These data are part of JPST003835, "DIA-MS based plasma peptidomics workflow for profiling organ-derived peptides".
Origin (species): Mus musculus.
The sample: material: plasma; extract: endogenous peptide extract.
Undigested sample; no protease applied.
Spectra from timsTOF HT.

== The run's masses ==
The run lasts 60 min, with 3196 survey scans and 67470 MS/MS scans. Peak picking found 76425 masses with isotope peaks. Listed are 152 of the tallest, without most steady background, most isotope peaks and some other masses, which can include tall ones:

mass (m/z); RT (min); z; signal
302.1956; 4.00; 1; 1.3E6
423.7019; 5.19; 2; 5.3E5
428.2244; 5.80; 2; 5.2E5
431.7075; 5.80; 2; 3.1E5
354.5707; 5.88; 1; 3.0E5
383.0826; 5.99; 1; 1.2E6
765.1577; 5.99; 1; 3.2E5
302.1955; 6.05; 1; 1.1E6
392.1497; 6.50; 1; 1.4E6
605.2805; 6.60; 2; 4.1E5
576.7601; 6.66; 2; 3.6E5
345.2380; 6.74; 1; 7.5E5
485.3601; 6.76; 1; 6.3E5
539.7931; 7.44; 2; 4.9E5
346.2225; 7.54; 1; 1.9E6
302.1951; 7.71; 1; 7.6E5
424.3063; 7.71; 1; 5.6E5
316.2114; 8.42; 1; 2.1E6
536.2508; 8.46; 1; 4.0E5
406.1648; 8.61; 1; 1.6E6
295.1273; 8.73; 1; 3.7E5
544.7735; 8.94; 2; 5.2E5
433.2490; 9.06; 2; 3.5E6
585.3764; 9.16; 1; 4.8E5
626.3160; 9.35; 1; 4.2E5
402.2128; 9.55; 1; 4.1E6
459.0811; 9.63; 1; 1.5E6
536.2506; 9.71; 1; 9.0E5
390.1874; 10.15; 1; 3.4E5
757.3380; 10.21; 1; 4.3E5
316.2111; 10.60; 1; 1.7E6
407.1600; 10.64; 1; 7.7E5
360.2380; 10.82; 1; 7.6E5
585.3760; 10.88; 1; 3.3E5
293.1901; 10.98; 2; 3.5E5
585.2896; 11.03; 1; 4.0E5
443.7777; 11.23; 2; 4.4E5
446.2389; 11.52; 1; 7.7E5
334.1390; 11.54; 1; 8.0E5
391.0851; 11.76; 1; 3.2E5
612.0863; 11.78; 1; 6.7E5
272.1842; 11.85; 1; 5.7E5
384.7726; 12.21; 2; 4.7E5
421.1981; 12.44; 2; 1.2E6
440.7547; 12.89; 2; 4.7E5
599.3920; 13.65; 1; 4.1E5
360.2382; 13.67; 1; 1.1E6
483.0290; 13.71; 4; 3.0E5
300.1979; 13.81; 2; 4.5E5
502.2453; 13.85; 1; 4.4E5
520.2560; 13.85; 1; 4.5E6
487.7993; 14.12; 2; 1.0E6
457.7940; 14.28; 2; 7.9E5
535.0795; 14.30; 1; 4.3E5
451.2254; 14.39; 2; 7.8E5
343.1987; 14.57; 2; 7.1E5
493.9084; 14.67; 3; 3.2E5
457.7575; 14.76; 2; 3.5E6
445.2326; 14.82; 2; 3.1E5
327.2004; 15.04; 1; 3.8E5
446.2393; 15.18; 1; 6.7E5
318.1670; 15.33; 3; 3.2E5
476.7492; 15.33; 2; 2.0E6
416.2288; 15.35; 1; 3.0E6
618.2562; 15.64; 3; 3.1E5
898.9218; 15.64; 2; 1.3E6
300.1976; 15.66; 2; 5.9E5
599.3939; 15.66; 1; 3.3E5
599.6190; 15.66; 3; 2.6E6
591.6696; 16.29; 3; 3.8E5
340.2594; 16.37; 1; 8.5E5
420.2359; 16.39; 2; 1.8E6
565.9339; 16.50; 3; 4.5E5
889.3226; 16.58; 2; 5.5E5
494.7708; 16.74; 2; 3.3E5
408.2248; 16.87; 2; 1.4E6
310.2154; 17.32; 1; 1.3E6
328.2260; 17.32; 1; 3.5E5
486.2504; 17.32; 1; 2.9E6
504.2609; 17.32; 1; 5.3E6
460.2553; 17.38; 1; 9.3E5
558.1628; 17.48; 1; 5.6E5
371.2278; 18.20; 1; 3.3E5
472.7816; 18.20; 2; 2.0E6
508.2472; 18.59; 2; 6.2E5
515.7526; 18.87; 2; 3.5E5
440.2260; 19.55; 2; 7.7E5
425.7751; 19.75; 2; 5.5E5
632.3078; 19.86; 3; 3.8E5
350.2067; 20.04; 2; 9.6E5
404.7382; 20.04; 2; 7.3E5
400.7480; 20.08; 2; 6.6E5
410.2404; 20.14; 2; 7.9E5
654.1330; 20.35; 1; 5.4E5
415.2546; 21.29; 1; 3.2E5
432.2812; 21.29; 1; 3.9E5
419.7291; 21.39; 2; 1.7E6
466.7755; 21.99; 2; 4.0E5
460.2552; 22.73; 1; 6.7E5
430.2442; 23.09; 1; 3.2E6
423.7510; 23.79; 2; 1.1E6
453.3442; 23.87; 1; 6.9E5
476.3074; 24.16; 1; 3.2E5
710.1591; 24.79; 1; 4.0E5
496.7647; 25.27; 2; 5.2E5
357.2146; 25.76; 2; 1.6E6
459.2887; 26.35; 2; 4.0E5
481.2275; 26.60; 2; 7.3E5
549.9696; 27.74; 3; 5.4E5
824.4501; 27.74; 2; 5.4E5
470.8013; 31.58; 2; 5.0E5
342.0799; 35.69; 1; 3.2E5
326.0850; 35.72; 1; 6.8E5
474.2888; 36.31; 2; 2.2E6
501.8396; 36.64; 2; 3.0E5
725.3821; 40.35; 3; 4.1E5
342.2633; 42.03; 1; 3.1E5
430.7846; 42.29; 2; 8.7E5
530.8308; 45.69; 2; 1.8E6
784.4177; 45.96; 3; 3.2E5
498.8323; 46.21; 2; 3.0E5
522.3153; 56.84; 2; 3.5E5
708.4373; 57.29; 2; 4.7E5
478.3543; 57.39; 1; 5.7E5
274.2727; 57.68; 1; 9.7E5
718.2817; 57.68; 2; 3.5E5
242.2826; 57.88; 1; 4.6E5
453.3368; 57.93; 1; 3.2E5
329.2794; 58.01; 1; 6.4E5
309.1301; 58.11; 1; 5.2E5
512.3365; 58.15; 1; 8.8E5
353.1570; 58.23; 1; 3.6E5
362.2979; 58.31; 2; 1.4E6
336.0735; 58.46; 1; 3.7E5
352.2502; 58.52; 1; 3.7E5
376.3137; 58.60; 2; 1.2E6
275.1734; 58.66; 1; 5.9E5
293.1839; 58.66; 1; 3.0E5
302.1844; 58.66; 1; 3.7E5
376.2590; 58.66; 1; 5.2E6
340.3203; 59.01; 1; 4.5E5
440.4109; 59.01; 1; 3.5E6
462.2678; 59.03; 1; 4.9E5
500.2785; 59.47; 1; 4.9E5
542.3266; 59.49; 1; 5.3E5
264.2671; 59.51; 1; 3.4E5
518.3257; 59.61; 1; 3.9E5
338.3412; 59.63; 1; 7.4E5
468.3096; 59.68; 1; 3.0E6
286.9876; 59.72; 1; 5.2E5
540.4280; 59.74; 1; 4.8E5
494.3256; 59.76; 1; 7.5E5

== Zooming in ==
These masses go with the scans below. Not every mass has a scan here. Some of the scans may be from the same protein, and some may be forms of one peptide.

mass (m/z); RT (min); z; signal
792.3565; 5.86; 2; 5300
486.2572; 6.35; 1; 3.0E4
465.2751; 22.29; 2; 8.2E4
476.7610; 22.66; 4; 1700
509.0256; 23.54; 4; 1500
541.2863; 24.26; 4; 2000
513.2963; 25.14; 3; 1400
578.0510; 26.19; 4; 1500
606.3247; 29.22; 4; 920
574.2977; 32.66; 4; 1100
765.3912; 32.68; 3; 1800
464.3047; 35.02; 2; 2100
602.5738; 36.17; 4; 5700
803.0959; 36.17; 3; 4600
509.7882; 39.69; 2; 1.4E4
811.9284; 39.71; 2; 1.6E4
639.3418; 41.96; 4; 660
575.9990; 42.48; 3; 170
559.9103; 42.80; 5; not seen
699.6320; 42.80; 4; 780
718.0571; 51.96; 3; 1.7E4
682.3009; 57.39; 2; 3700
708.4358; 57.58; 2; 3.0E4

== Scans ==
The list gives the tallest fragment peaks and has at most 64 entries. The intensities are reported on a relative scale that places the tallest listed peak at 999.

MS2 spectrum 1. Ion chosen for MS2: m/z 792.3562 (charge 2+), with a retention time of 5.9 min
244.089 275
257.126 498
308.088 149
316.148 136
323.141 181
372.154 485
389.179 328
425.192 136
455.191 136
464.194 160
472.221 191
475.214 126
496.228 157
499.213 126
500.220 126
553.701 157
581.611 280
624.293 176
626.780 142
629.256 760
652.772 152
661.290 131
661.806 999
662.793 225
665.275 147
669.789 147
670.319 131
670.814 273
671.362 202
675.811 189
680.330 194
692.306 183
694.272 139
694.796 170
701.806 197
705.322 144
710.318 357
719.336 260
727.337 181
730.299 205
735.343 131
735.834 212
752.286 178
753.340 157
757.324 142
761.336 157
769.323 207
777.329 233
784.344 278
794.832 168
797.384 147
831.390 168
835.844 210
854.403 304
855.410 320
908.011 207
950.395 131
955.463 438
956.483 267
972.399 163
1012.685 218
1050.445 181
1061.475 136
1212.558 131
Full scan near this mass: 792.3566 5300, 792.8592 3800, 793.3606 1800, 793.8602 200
Assignments:
661.806 y13-18^2
629.256 b5
372.154 b3
955.463 y10
710.318 b14-18^2
855.410 y9+i
854.403 y9
244.089 b2
670.814 y13^2
719.336 b14^2
769.323 b7-18
730.299 b6
669.789 b13^2
797.384 y8
316.148 y3-17
735.343 y14^2
1212.558 y12
Suggested sequence: NEQQETGGAHAQSVQ (prob. 99%)
Source protein: Insulin-like growth factor-binding protein 2 (Igfbp2, P47877)

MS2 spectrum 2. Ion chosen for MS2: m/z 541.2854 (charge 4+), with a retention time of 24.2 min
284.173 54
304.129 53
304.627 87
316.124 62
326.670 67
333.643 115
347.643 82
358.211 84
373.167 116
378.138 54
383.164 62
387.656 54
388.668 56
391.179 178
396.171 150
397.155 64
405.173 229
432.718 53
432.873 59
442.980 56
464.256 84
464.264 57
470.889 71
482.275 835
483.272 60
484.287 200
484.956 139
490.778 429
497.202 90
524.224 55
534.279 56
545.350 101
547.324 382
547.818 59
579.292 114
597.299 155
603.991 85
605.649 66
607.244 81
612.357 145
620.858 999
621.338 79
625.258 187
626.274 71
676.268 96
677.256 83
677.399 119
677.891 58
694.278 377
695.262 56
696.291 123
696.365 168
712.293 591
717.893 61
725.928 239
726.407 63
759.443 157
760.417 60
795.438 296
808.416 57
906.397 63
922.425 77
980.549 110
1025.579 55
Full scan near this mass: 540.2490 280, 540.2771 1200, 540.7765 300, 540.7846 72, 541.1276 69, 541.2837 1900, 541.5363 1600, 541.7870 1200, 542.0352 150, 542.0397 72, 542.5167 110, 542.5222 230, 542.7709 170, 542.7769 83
Assignments:
620.858 y11^2
482.275 y4
712.293 b6
490.778 y9^2
547.324 y10^2
694.278 b6-18
795.438 y7
725.928 y13^2
405.173 b7^2
484.287 y13^3
625.258 b5
696.365 y6
597.299 y5
396.171 b7-18^2
677.399 y12^2
579.292 y5-18
980.549 y9
497.202 b4
358.211 internal PIF
347.643 b6-18^2
607.244 b5-18
922.425 b8
464.264 y4-18
695.262 b6-17
284.173 y2
378.138 b3-18
304.129 b5-18^2
Suggested sequence: EEHTQSPIFLGKVVDPTHK (prob. 99%)
Source protein: Alpha-1-antitrypsin 1-1 (Serpina1a, P07758)

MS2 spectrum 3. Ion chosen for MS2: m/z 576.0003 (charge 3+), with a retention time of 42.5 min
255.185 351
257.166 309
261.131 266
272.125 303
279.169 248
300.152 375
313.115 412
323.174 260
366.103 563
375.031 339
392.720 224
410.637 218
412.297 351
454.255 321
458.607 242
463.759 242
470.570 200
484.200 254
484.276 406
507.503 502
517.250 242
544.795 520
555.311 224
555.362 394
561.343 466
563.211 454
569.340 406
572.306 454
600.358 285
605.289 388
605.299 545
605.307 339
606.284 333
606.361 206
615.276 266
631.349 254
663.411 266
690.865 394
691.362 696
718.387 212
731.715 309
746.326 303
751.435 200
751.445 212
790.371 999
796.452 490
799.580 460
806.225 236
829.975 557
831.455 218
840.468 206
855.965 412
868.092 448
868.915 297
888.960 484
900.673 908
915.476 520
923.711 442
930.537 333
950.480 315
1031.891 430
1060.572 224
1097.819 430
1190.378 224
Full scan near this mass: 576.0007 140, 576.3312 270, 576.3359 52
Assignments:
796.452 b8
484.276 b5
605.289 y5
300.152 b3
930.537 y8
555.311 b6
831.455 y7
Suggested sequence: VEAAIALQVLISNQEK (prob. 90%)
Source protein: Importin-7 (Ipo7, Q9EPL8)

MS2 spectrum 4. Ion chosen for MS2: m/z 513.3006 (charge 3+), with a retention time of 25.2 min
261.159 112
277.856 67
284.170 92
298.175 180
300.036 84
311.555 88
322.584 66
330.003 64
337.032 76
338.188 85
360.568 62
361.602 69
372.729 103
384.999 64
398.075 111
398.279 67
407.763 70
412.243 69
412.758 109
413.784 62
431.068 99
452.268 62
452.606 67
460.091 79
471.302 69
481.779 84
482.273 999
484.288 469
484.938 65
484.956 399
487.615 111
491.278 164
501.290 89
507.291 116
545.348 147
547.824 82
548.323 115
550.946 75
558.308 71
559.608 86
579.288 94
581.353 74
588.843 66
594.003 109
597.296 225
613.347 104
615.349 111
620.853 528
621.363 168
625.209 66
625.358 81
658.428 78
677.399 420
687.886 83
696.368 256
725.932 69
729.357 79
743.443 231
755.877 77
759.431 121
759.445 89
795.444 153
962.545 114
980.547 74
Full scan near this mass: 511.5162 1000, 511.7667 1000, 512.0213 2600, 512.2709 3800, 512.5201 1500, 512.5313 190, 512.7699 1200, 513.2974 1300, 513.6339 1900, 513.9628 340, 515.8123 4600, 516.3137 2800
Compared with scan 2, this peptide measures about 624.23 Da lighter. Recurring here: that scan's y5, y6, y7, y9, y11^2, y12^2, y13^2 and y13^3.
Assignments:
482.273 y4
620.853 y11^2
484.288 y13^3
677.399 y12^2
696.368 y6
743.443 b7
597.296 y5
298.175 b3
795.444 y7
507.291 precursor-18^3
962.545 y9-18
261.159 internal IF
615.349 b6
412.758 b8-18^2
579.288 y5-18
284.170 y2
481.779 y9-18^2
687.886 b13-17^2
980.547 y9
471.302 b9^2
725.932 y13^2
398.279 internal LGKV
Suggested sequence: SPIFLGKVVDPTHK (prob. 90%)
Source protein: Alpha-1-antitrypsin 1-1 (Serpina1a, P07758)

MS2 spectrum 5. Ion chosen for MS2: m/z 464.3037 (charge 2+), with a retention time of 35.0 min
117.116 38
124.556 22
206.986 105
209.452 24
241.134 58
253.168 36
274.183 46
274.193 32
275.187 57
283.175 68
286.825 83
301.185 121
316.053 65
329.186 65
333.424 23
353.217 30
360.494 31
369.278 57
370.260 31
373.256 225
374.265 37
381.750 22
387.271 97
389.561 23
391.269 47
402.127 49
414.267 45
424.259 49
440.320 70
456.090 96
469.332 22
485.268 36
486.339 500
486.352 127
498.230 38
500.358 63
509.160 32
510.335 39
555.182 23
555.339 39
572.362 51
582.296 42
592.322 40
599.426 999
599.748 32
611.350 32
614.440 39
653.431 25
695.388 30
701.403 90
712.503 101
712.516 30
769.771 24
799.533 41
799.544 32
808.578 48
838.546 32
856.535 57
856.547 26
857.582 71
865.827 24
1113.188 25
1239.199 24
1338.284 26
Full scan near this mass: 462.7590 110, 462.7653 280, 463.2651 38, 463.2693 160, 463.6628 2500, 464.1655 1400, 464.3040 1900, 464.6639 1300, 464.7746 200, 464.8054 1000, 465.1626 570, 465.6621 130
Assignments:
599.426 y5
486.339 y4
373.256 y3
301.185 a4
712.503 y6
329.186 b4
424.259 b5-18
391.269 y7-18^2
274.183 y2
555.339 b6
799.544 y7
838.546 y8-18
856.547 y8
Suggested sequence: AGSLLLVRV (prob. 99%)
Source protein: Transferrin receptor protein 2 (Tfr2, Q9JKX3)

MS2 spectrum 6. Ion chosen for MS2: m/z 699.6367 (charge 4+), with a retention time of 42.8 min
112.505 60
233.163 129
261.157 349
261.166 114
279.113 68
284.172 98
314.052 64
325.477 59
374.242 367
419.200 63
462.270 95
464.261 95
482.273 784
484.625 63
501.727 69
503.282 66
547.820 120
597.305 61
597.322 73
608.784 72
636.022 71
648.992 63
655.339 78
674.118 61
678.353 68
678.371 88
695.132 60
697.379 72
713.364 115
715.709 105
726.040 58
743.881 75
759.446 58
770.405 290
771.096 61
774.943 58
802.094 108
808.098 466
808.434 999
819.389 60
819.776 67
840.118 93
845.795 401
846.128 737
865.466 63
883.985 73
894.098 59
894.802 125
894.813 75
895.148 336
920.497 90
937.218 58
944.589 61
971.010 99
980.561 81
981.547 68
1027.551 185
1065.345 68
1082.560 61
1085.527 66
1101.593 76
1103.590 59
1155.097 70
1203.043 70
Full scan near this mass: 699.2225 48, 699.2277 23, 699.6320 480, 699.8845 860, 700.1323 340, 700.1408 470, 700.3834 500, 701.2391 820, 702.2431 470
Relative to scan 2, the neutral mass is about 633.41 Da heavier. Recurring here: scan 2's y2, y4, y5 and y9.
Assignments:
808.434 y21^3+i
482.273 y4
846.128 y22^3+i
808.098 y21^3
845.795 y22^3
374.242 b3
261.157 b2
770.405 y20^3
233.163 a2
713.364 b12-17^2
284.172 y2
462.270 y8^2
464.261 y4-18
678.371 y18^3
980.561 y9
894.813 y23^3
883.985 y16^2
1155.097 y20^2
678.353 y6-18
597.305 y5
695.132 precursor-18^4
Suggested sequence: LFIIFEEHTQSPIFLGKVVDPTHK (prob. 90%)
Source protein: Alpha-1-antitrypsin 1-1 (Serpina1a, P07758)

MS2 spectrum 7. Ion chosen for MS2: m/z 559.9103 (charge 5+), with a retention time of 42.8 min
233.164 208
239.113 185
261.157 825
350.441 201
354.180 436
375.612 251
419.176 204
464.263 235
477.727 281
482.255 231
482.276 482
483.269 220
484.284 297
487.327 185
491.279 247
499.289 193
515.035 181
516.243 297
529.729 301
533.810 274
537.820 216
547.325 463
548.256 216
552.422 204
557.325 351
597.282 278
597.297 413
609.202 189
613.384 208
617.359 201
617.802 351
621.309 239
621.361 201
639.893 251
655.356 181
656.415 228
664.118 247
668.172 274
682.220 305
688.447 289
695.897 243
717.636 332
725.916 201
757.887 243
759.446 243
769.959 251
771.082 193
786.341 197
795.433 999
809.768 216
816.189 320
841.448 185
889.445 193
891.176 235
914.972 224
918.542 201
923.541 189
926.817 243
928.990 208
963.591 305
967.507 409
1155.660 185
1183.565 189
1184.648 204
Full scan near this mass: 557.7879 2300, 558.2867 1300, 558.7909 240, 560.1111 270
Same neutral mass as scan 6, at another charge and at about the same time. Shared peaks include scan 6's b2, y4 and y5.
Assignments:
795.433 y7
261.157 b2
482.276 y4
547.325 y10^2
597.297 y5
484.284 y13^3
621.309 b10-17^2
464.263 y4-18
656.415 internal PIFLGK
233.164 a2
725.916 y13^2
923.541 y8
487.327 b4
Suggested sequence: LFIIFEEHTQSPIFLGKVVDPTHK (prob. 90%)
Source protein: Alpha-1-antitrypsin 1-1 (Serpina1a, P07758)

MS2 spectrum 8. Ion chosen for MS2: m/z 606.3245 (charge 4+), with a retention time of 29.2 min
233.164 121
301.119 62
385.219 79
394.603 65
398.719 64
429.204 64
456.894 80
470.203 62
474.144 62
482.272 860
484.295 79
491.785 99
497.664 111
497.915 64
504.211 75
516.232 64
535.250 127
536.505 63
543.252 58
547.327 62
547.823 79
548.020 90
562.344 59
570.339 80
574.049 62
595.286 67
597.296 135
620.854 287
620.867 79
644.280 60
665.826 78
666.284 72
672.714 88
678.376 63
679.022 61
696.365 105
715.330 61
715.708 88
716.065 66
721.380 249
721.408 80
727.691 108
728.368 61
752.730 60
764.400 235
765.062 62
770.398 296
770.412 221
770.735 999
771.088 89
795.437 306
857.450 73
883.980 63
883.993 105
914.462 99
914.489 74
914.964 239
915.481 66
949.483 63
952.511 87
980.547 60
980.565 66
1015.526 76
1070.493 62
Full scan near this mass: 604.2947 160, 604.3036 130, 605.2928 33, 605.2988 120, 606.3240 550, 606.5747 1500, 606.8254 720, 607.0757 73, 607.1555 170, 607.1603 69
Compared with scan 2, the neutral mass is about 260.16 Da heavier. Shared peaks include that scan's y4, y5, y6, y7, y9, y10^2 and y11^2. Shifted by that mass, divided by the ion's charge: scan 2's b7^2 to 535.250 (b9^2 here).
Assignments:
482.272 y4
795.437 y7
770.398 y20^3
620.854 y11^2
721.380 y19^3
597.296 y5
535.250 b9^2
233.164 a2
696.365 y6
883.993 y16^2
952.511 y17^2
385.219 y3
678.376 y18^3
547.327 y10^2
980.547 y9
Suggested sequence: IFEEHTQSPIFLGKVVDPTHK (prob. 99%)
Source protein: Alpha-1-antitrypsin 1-1 (Serpina1a, P07758)

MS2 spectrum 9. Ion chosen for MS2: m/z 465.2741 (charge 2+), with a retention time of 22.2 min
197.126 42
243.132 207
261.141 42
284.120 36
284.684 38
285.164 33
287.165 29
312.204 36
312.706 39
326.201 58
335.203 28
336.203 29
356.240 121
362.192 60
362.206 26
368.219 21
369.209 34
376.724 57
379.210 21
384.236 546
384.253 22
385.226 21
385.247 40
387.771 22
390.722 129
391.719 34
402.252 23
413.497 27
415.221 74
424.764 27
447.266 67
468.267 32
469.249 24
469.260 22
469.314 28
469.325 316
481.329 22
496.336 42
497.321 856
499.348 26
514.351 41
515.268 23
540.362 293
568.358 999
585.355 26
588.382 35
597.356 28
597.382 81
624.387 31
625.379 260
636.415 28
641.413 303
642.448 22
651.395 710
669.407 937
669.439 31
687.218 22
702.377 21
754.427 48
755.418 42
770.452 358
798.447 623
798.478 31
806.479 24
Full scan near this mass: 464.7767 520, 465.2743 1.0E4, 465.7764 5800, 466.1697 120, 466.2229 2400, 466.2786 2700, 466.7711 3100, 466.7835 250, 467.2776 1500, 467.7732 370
Assignments:
568.358 b6
669.407 b7
497.321 b5
651.395 b7-18
798.447 b8
384.236 b4
770.452 a8
469.325 a5
641.413 a7
540.362 a6
243.132 y2-18
390.722 b8-18^2
356.240 a4
415.221 y4-18
362.192 y3
326.201 b7-18^2
261.141 y2
755.418 y8-18
385.247 internal VIAT
284.684 b6^2
285.164 b3
335.203 b7^2
Suggested sequence: RGAVIATEL (prob. 99%)
Source protein: Eukaryotic translation initiation factor 3 subunit D (Eif3d, O70194)

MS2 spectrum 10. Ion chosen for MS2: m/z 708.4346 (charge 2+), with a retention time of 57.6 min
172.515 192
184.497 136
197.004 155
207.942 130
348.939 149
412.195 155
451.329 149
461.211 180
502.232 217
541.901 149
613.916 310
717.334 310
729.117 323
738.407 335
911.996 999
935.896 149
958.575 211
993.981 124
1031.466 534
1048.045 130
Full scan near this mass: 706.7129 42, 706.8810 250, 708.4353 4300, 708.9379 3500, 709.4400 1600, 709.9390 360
Assignments: none
Suggested sequence: no peptide assigned

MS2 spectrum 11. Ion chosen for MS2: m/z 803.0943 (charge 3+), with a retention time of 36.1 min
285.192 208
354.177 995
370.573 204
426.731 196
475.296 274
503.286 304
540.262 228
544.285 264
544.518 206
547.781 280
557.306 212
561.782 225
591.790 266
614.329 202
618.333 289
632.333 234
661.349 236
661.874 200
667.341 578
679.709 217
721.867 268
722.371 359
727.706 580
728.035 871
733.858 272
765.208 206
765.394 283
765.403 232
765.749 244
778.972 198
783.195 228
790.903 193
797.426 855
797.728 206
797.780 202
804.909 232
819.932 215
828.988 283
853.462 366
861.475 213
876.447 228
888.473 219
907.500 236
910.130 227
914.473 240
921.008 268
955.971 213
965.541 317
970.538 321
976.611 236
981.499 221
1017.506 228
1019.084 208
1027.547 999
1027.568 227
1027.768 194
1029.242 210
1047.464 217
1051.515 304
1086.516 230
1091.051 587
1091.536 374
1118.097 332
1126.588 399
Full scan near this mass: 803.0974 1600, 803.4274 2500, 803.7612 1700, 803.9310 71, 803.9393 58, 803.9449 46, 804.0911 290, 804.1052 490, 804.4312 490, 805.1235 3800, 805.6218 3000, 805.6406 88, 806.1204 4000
Assignments:
1027.547 b18^2
354.177 y3
728.035 y19^3+i
797.426 precursor-17^3
1091.051 y19^2
727.706 y19^3
667.341 y6
1126.588 b20^2
722.371 b12^2+i
1118.097 b20-17^2
965.541 y9
503.286 b4
765.394 y20^3
721.867 b12^2
591.790 b10^2
632.333 b5
1017.506 y18^2
888.473 y16^2
819.932 y15^2
285.192 internal GKV
661.874 y12^2
426.731 y8^2
Suggested sequence: IIFEEHTQSPIFLGKVVDPTH (prob. 99%)
Source protein: Alpha-1-antitrypsin 1-1 (Serpina1a, P07758)

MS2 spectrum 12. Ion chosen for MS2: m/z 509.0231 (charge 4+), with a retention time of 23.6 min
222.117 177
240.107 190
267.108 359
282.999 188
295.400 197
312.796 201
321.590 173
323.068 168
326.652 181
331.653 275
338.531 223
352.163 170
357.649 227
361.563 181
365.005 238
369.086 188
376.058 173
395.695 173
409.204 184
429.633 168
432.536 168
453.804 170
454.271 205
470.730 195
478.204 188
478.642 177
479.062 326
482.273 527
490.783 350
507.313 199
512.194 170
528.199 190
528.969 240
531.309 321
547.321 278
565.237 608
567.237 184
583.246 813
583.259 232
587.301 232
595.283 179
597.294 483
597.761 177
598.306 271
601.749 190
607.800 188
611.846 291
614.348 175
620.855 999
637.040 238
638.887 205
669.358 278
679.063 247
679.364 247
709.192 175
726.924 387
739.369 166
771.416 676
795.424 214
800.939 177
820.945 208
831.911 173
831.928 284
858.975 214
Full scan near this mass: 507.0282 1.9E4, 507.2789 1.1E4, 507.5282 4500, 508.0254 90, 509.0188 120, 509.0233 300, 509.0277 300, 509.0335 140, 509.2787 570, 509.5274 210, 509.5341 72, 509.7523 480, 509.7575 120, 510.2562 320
Compared with scan 2, the neutral mass is about 129.05 Da lighter. The peaks in common include that scan's y4, y5, y7, y9^2, y10^2 and y11^2. Shifted by that mass: scan 2's b6 to 583.246 (b5 here).
Assignments:
620.855 y11^2
583.246 b5
565.237 b5-18
482.273 y4
597.294 y5
267.108 b2
490.783 y9^2
611.846 y11-18^2
547.321 y10^2
669.358 b12^2
331.653 b6-18^2
795.424 y7
470.730 b8^2
478.204 b4-18
Suggested sequence: EHTQSPIFLGKVVDPTHK (prob. 99%)
Source protein: Alpha-1-antitrypsin 1-1 (Serpina1a, P07758)

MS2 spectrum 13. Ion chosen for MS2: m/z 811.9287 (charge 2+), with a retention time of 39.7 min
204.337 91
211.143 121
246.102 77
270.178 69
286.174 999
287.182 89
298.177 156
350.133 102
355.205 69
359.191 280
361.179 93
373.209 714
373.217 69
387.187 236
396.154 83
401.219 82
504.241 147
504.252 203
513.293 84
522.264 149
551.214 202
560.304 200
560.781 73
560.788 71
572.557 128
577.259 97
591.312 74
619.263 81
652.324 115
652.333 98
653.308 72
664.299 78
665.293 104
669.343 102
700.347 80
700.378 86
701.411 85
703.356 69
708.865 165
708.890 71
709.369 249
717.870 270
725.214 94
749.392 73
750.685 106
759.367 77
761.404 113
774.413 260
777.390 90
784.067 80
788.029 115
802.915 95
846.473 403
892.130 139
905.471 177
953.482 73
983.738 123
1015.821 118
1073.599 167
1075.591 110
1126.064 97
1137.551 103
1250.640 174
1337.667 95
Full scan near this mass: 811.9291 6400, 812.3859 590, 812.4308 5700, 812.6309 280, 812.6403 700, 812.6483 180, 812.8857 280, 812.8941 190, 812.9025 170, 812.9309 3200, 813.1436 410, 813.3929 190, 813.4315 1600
Assignments:
286.174 y3
373.209 y4
846.473 y8
359.191 a4
717.870 b13^2
774.413 b14^2
709.369 b13-17^2
387.187 b4
504.252 y5
560.304 b10^2
905.471 b8
1250.640 b11
1073.599 y10
708.865 b13-18^2
298.177 internal SPL
211.143 internal PL
350.133 internal GEY
669.343 b12^2
802.915 precursor-18^2
1337.667 b12
777.390 b7
700.378 y7-18
664.299 b6
759.367 b7-18
703.356 y13-17^2
Suggested sequence: ISGEYNLKTLMSPLG (prob. 99%)
Source protein: Alpha-1-antitrypsin 1-1 (Serpina1a, P07758) (or a close relative)

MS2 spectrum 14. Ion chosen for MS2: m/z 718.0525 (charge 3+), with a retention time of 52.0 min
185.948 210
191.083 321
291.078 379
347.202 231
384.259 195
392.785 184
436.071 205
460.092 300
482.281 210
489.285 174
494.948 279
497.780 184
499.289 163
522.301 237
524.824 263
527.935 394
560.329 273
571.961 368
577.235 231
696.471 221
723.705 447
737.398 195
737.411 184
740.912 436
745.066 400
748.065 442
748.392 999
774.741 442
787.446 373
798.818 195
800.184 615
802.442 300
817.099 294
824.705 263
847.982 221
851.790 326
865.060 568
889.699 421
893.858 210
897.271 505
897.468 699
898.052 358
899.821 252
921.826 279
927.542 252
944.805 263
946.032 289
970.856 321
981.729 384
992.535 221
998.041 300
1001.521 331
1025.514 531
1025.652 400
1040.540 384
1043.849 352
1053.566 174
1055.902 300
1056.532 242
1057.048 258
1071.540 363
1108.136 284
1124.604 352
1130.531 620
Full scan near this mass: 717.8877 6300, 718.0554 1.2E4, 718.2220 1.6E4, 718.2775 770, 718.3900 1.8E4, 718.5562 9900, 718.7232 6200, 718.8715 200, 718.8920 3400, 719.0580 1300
Assignments: none
Suggested sequence: unassigned

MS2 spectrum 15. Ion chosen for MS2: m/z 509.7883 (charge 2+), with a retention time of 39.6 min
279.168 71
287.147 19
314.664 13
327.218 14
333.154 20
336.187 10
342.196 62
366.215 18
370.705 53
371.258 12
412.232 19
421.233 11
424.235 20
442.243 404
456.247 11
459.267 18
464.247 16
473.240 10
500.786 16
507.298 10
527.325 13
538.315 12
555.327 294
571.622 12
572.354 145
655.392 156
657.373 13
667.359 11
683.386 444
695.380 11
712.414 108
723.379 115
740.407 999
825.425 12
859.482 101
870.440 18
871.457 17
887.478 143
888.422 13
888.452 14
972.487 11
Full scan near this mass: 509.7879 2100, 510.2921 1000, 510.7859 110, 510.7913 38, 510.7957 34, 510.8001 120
Assignments:
740.407 b7
683.386 b6
442.243 b4
555.327 b5
655.392 a6
887.478 b8
723.379 b7-17
712.414 a7
859.482 a8
279.168 y2
342.196 b6^2
370.705 b7^2
424.235 b4-18
333.154 internal QGF
870.440 b8-17
464.247 y4
500.786 precursor-18^2
327.218 b3
336.187 y3
Suggested sequence: RGLDLQGFL (prob. 99%)
Source protein: Aspartate aminotransferase, cytoplasmic (Got1, P05201)

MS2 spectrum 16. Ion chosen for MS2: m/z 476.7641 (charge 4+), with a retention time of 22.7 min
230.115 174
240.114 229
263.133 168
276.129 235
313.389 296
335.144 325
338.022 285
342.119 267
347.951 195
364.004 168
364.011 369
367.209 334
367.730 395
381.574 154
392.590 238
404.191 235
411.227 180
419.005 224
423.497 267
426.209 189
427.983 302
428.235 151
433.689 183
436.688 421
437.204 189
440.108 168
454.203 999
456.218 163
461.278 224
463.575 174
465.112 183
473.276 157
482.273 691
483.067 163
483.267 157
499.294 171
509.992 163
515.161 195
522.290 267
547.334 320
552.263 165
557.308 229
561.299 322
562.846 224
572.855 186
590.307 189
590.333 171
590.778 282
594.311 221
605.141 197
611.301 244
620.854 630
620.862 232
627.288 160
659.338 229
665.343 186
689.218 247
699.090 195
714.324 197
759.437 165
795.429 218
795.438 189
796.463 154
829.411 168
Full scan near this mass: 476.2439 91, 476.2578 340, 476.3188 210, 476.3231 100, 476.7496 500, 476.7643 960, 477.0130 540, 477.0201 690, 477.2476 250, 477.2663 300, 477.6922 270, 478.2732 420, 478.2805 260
Compared with scan 12, this peptide measures about 129.04 Da lighter. Shared peaks include scan 12's y4, y7 and y11^2. Moved by the same mass: scan 12's b5 to 454.203 (b4 here).
Assignments:
454.203 b4
482.273 y4
620.854 y11^2
367.209 y3-18
276.129 b5^2
426.209 a4
795.438 y7
Suggested sequence: HTQSPIFLGKVVDPTHK (prob. 90%)
Source protein: Alpha-1-antitrypsin 1-1 (Serpina1a, P07758)

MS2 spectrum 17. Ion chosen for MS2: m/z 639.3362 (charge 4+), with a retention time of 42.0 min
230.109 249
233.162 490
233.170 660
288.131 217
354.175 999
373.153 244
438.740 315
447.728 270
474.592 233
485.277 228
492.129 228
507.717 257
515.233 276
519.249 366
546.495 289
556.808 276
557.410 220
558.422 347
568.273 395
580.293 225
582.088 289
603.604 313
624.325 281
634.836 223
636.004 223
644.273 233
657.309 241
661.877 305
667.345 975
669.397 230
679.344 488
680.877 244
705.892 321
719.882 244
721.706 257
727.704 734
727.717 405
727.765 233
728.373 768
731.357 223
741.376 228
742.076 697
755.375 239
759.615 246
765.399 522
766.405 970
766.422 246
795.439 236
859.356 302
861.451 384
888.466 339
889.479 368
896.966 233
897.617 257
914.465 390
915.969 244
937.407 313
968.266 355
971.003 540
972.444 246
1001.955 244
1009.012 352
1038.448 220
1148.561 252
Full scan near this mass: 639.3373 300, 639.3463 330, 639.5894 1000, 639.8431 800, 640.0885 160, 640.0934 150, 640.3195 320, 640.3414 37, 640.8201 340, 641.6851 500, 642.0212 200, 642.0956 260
Relative to scan 11, the neutral mass is about 147.05 Da heavier. The peaks in common include scan 11's y3, y6, y12^2, y16^2, y19^3 and y20^3.
Assignments:
354.175 y3
667.345 y6
727.704 y19^3
765.399 y20^3
233.162 a2
568.273 y5
519.249 internal IFEE
1009.012 y18-17^2
888.466 y16^2
661.877 y12^2
556.808 y10^2
795.439 y7
634.836 precursor-18^4
Suggested sequence: FIIFEEHTQSPIFLGKVVDPTH (prob. 90%)
Source protein: Alpha-1-antitrypsin 1-1 (Serpina1a, P07758)

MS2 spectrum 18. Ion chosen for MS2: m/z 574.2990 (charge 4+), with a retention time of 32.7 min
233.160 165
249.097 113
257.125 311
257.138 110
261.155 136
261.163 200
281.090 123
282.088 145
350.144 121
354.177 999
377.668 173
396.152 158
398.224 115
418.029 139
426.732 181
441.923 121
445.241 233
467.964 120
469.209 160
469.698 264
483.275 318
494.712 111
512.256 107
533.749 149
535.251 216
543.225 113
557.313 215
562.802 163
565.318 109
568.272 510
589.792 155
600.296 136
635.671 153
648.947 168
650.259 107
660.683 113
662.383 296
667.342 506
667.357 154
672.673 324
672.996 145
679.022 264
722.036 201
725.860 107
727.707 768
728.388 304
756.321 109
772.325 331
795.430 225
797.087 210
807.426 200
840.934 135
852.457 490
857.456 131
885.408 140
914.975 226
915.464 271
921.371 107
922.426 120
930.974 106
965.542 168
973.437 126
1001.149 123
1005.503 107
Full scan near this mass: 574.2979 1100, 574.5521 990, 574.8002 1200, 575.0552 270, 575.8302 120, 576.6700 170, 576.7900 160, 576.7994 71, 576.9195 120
Compared with scan 11, the neutral mass is about 113.09 Da lighter. The peaks in common include scan 11's y3, y6, y8^2, y9 and y19^3. Moved by the same mass, divided by the ion's charge: that scan's b10^2 to 535.251 (b9^2 here).
Assignments:
354.177 y3
727.707 y19^3
568.272 y5
667.342 y6
852.457 y8
483.275 y9^2
257.125 y2
795.430 y7
535.251 b9^2
261.163 b2
426.732 y8^2
965.542 y9
233.160 a2
469.209 y4
396.152 internal EEH
635.671 y17^3
885.408 b7
398.224 y7^2
Suggested sequence: IFEEHTQSPIFLGKVVDPTH (prob. 99%)
Source protein: Alpha-1-antitrypsin 1-1 (Serpina1a, P07758)

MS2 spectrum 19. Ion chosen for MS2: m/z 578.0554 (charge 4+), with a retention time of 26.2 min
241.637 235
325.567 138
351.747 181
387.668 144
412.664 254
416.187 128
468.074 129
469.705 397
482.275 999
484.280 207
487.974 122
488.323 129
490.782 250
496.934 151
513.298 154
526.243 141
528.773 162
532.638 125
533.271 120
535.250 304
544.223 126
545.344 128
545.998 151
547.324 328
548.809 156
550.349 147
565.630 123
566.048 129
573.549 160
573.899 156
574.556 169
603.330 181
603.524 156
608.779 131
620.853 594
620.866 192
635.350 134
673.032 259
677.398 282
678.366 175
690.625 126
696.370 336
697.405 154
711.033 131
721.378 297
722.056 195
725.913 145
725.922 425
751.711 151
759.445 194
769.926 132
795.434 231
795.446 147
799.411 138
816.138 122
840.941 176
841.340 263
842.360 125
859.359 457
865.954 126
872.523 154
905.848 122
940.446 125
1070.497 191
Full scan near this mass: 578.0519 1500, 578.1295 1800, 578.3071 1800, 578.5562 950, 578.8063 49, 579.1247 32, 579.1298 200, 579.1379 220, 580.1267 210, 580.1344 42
Against scan 8, this peptide measures about 113.08 Da lighter. Recurring here: that scan's y4, y6, y7, y10^2, y11^2, y18^3 and y19^3.
Assignments:
482.275 y4
620.853 y11^2
859.359 b7
725.922 y13^2
469.705 b8-18^2
696.370 y6
547.324 y10^2
535.250 b9^2
721.378 y19^3
677.398 y12^2
841.340 b7-18
490.782 y9^2
241.637 y4^2
795.434 y7
484.280 y13^3
678.366 y18^3
573.549 precursor-18^4
513.298 y14^3
526.243 b9-18^2
635.350 y17^3
608.779 b10^2
Suggested sequence: FEEHTQSPIFLGKVVDPTHK (prob. 99%)
Source protein: Alpha-1-antitrypsin 1-1 (Serpina1a, P07758)

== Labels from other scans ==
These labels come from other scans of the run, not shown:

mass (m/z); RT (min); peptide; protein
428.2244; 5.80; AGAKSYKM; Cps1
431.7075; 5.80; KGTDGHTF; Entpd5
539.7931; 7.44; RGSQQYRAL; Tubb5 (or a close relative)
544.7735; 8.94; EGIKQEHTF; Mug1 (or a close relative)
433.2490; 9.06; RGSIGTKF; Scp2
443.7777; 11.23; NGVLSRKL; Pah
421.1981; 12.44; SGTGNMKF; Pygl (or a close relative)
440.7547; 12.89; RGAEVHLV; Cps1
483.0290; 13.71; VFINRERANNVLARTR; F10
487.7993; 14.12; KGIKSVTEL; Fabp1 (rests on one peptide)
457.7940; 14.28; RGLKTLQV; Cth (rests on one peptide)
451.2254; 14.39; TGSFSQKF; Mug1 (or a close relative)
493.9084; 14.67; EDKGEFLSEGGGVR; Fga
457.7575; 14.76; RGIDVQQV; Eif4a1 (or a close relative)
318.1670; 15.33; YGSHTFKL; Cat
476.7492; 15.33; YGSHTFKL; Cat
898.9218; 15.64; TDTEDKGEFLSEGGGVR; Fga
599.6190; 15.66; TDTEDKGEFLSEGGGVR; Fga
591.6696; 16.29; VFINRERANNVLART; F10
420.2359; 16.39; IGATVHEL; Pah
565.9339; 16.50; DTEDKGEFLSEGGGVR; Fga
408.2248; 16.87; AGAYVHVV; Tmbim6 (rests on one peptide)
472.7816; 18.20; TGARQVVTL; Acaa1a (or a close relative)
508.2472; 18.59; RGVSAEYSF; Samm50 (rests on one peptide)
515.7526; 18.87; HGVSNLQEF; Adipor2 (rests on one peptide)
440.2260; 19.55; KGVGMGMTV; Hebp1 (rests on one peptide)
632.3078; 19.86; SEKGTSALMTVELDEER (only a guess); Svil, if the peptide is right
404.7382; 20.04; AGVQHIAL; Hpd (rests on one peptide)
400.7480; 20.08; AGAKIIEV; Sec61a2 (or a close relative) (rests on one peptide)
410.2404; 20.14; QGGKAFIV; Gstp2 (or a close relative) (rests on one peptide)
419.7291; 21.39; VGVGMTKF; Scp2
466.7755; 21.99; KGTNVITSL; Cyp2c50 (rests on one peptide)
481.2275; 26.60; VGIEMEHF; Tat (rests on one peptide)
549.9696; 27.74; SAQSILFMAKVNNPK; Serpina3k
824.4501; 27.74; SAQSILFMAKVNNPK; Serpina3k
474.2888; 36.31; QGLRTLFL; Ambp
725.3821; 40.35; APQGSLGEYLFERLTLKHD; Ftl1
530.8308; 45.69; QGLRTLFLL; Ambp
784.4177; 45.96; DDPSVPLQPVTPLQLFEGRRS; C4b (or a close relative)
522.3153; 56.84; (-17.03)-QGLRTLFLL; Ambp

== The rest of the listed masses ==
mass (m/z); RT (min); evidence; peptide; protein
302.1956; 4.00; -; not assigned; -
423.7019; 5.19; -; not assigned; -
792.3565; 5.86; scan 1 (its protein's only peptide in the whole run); NEQQETGGAHAQSVQ; Igfbp2 (rests on one peptide)
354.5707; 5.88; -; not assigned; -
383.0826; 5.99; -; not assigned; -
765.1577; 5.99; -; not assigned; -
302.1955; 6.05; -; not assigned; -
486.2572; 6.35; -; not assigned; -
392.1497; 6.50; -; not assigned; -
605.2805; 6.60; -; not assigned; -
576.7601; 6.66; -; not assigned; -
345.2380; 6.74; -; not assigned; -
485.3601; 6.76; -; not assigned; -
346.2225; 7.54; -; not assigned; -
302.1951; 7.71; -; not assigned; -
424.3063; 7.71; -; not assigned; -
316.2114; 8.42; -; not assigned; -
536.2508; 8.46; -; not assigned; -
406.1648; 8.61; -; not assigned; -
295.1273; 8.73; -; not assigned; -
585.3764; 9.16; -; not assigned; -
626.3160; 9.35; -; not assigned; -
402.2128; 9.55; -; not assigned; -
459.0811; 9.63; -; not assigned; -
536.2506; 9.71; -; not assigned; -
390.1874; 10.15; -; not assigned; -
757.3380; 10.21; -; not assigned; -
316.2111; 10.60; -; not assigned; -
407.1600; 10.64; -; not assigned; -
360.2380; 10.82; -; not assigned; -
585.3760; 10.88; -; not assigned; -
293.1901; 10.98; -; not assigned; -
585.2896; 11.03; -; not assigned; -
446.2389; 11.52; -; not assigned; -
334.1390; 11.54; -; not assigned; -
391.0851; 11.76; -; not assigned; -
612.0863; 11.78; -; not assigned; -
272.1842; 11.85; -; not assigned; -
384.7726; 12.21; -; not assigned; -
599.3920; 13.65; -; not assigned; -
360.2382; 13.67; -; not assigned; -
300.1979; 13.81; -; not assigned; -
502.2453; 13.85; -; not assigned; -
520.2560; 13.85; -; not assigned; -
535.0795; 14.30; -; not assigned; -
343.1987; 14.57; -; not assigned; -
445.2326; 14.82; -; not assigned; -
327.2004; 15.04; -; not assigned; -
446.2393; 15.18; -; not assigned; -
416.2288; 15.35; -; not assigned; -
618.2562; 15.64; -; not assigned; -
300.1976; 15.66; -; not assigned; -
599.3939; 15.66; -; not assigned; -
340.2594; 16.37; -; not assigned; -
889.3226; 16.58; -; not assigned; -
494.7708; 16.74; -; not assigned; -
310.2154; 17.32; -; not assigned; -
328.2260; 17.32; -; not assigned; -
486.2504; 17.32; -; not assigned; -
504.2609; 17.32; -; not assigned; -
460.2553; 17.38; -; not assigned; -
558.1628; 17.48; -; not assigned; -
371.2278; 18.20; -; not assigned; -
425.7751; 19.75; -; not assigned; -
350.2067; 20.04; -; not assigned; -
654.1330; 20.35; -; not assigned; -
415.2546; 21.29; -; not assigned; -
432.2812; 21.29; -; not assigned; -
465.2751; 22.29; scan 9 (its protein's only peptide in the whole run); RGAVIATEL; Eif3d (rests on one peptide)
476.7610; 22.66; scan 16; HTQSPIFLGKVVDPTHK; Serpina1a
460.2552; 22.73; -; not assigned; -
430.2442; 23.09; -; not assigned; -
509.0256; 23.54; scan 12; EHTQSPIFLGKVVDPTHK; Serpina1a
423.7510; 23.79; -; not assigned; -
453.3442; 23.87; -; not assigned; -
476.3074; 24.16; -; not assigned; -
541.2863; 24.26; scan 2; EEHTQSPIFLGKVVDPTHK; Serpina1a
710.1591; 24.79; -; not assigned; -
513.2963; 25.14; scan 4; SPIFLGKVVDPTHK; Serpina1a
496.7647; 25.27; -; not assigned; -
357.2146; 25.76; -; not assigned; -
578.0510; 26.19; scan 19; FEEHTQSPIFLGKVVDPTHK; Serpina1a
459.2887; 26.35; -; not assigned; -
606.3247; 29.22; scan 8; IFEEHTQSPIFLGKVVDPTHK; Serpina1a
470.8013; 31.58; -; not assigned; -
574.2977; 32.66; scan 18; IFEEHTQSPIFLGKVVDPTH; Serpina1a
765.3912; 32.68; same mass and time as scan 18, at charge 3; IFEEHTQSPIFLGKVVDPTH; Serpina1a
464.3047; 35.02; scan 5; AGSLLLVRV; Tfr2
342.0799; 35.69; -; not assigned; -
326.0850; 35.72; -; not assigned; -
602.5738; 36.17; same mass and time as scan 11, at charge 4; IIFEEHTQSPIFLGKVVDPTH; Serpina1a
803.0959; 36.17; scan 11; IIFEEHTQSPIFLGKVVDPTH; Serpina1a
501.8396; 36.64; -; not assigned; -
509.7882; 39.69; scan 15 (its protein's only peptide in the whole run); RGLDLQGFL; Got1 (rests on one peptide)
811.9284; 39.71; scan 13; ISGEYNLKTLMSPLG; Serpina1a (or a close relative)
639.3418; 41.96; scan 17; FIIFEEHTQSPIFLGKVVDPTH; Serpina1a
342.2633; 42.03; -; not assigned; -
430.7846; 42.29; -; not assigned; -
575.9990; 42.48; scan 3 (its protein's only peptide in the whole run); VEAAIALQVLISNQEK; Ipo7 (rests on one peptide)
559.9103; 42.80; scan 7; LFIIFEEHTQSPIFLGKVVDPTHK; Serpina1a
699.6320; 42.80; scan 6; LFIIFEEHTQSPIFLGKVVDPTHK; Serpina1a
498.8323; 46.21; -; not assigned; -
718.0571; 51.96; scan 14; not assigned; -
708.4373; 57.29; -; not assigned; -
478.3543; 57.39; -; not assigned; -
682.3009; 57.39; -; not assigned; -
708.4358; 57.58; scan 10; not assigned; -
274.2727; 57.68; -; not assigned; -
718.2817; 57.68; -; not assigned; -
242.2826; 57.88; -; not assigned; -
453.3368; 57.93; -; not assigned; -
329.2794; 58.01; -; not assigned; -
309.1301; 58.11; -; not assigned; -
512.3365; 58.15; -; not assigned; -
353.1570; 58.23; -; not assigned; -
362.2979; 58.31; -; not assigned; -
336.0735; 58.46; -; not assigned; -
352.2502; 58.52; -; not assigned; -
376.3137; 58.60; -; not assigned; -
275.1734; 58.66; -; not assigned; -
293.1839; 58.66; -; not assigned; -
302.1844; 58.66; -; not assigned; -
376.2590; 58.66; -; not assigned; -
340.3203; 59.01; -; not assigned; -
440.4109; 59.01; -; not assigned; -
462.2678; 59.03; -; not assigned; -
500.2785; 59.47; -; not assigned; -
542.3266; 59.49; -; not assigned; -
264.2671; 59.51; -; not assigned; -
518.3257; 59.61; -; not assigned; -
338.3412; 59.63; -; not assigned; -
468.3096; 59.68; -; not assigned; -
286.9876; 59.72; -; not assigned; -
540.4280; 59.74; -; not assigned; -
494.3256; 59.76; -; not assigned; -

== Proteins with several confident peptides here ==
- Scans 2, 4, 6, 7, 8, 11, 12, 13, 16, 17, 18 and 19: 11 peptides of Alpha-1-antitrypsin 1-1 (Serpina1a, P07758). These scans cover residues 311-325 and 390-413 of its 413 residues. 1 of the peptides could also come from a close relative.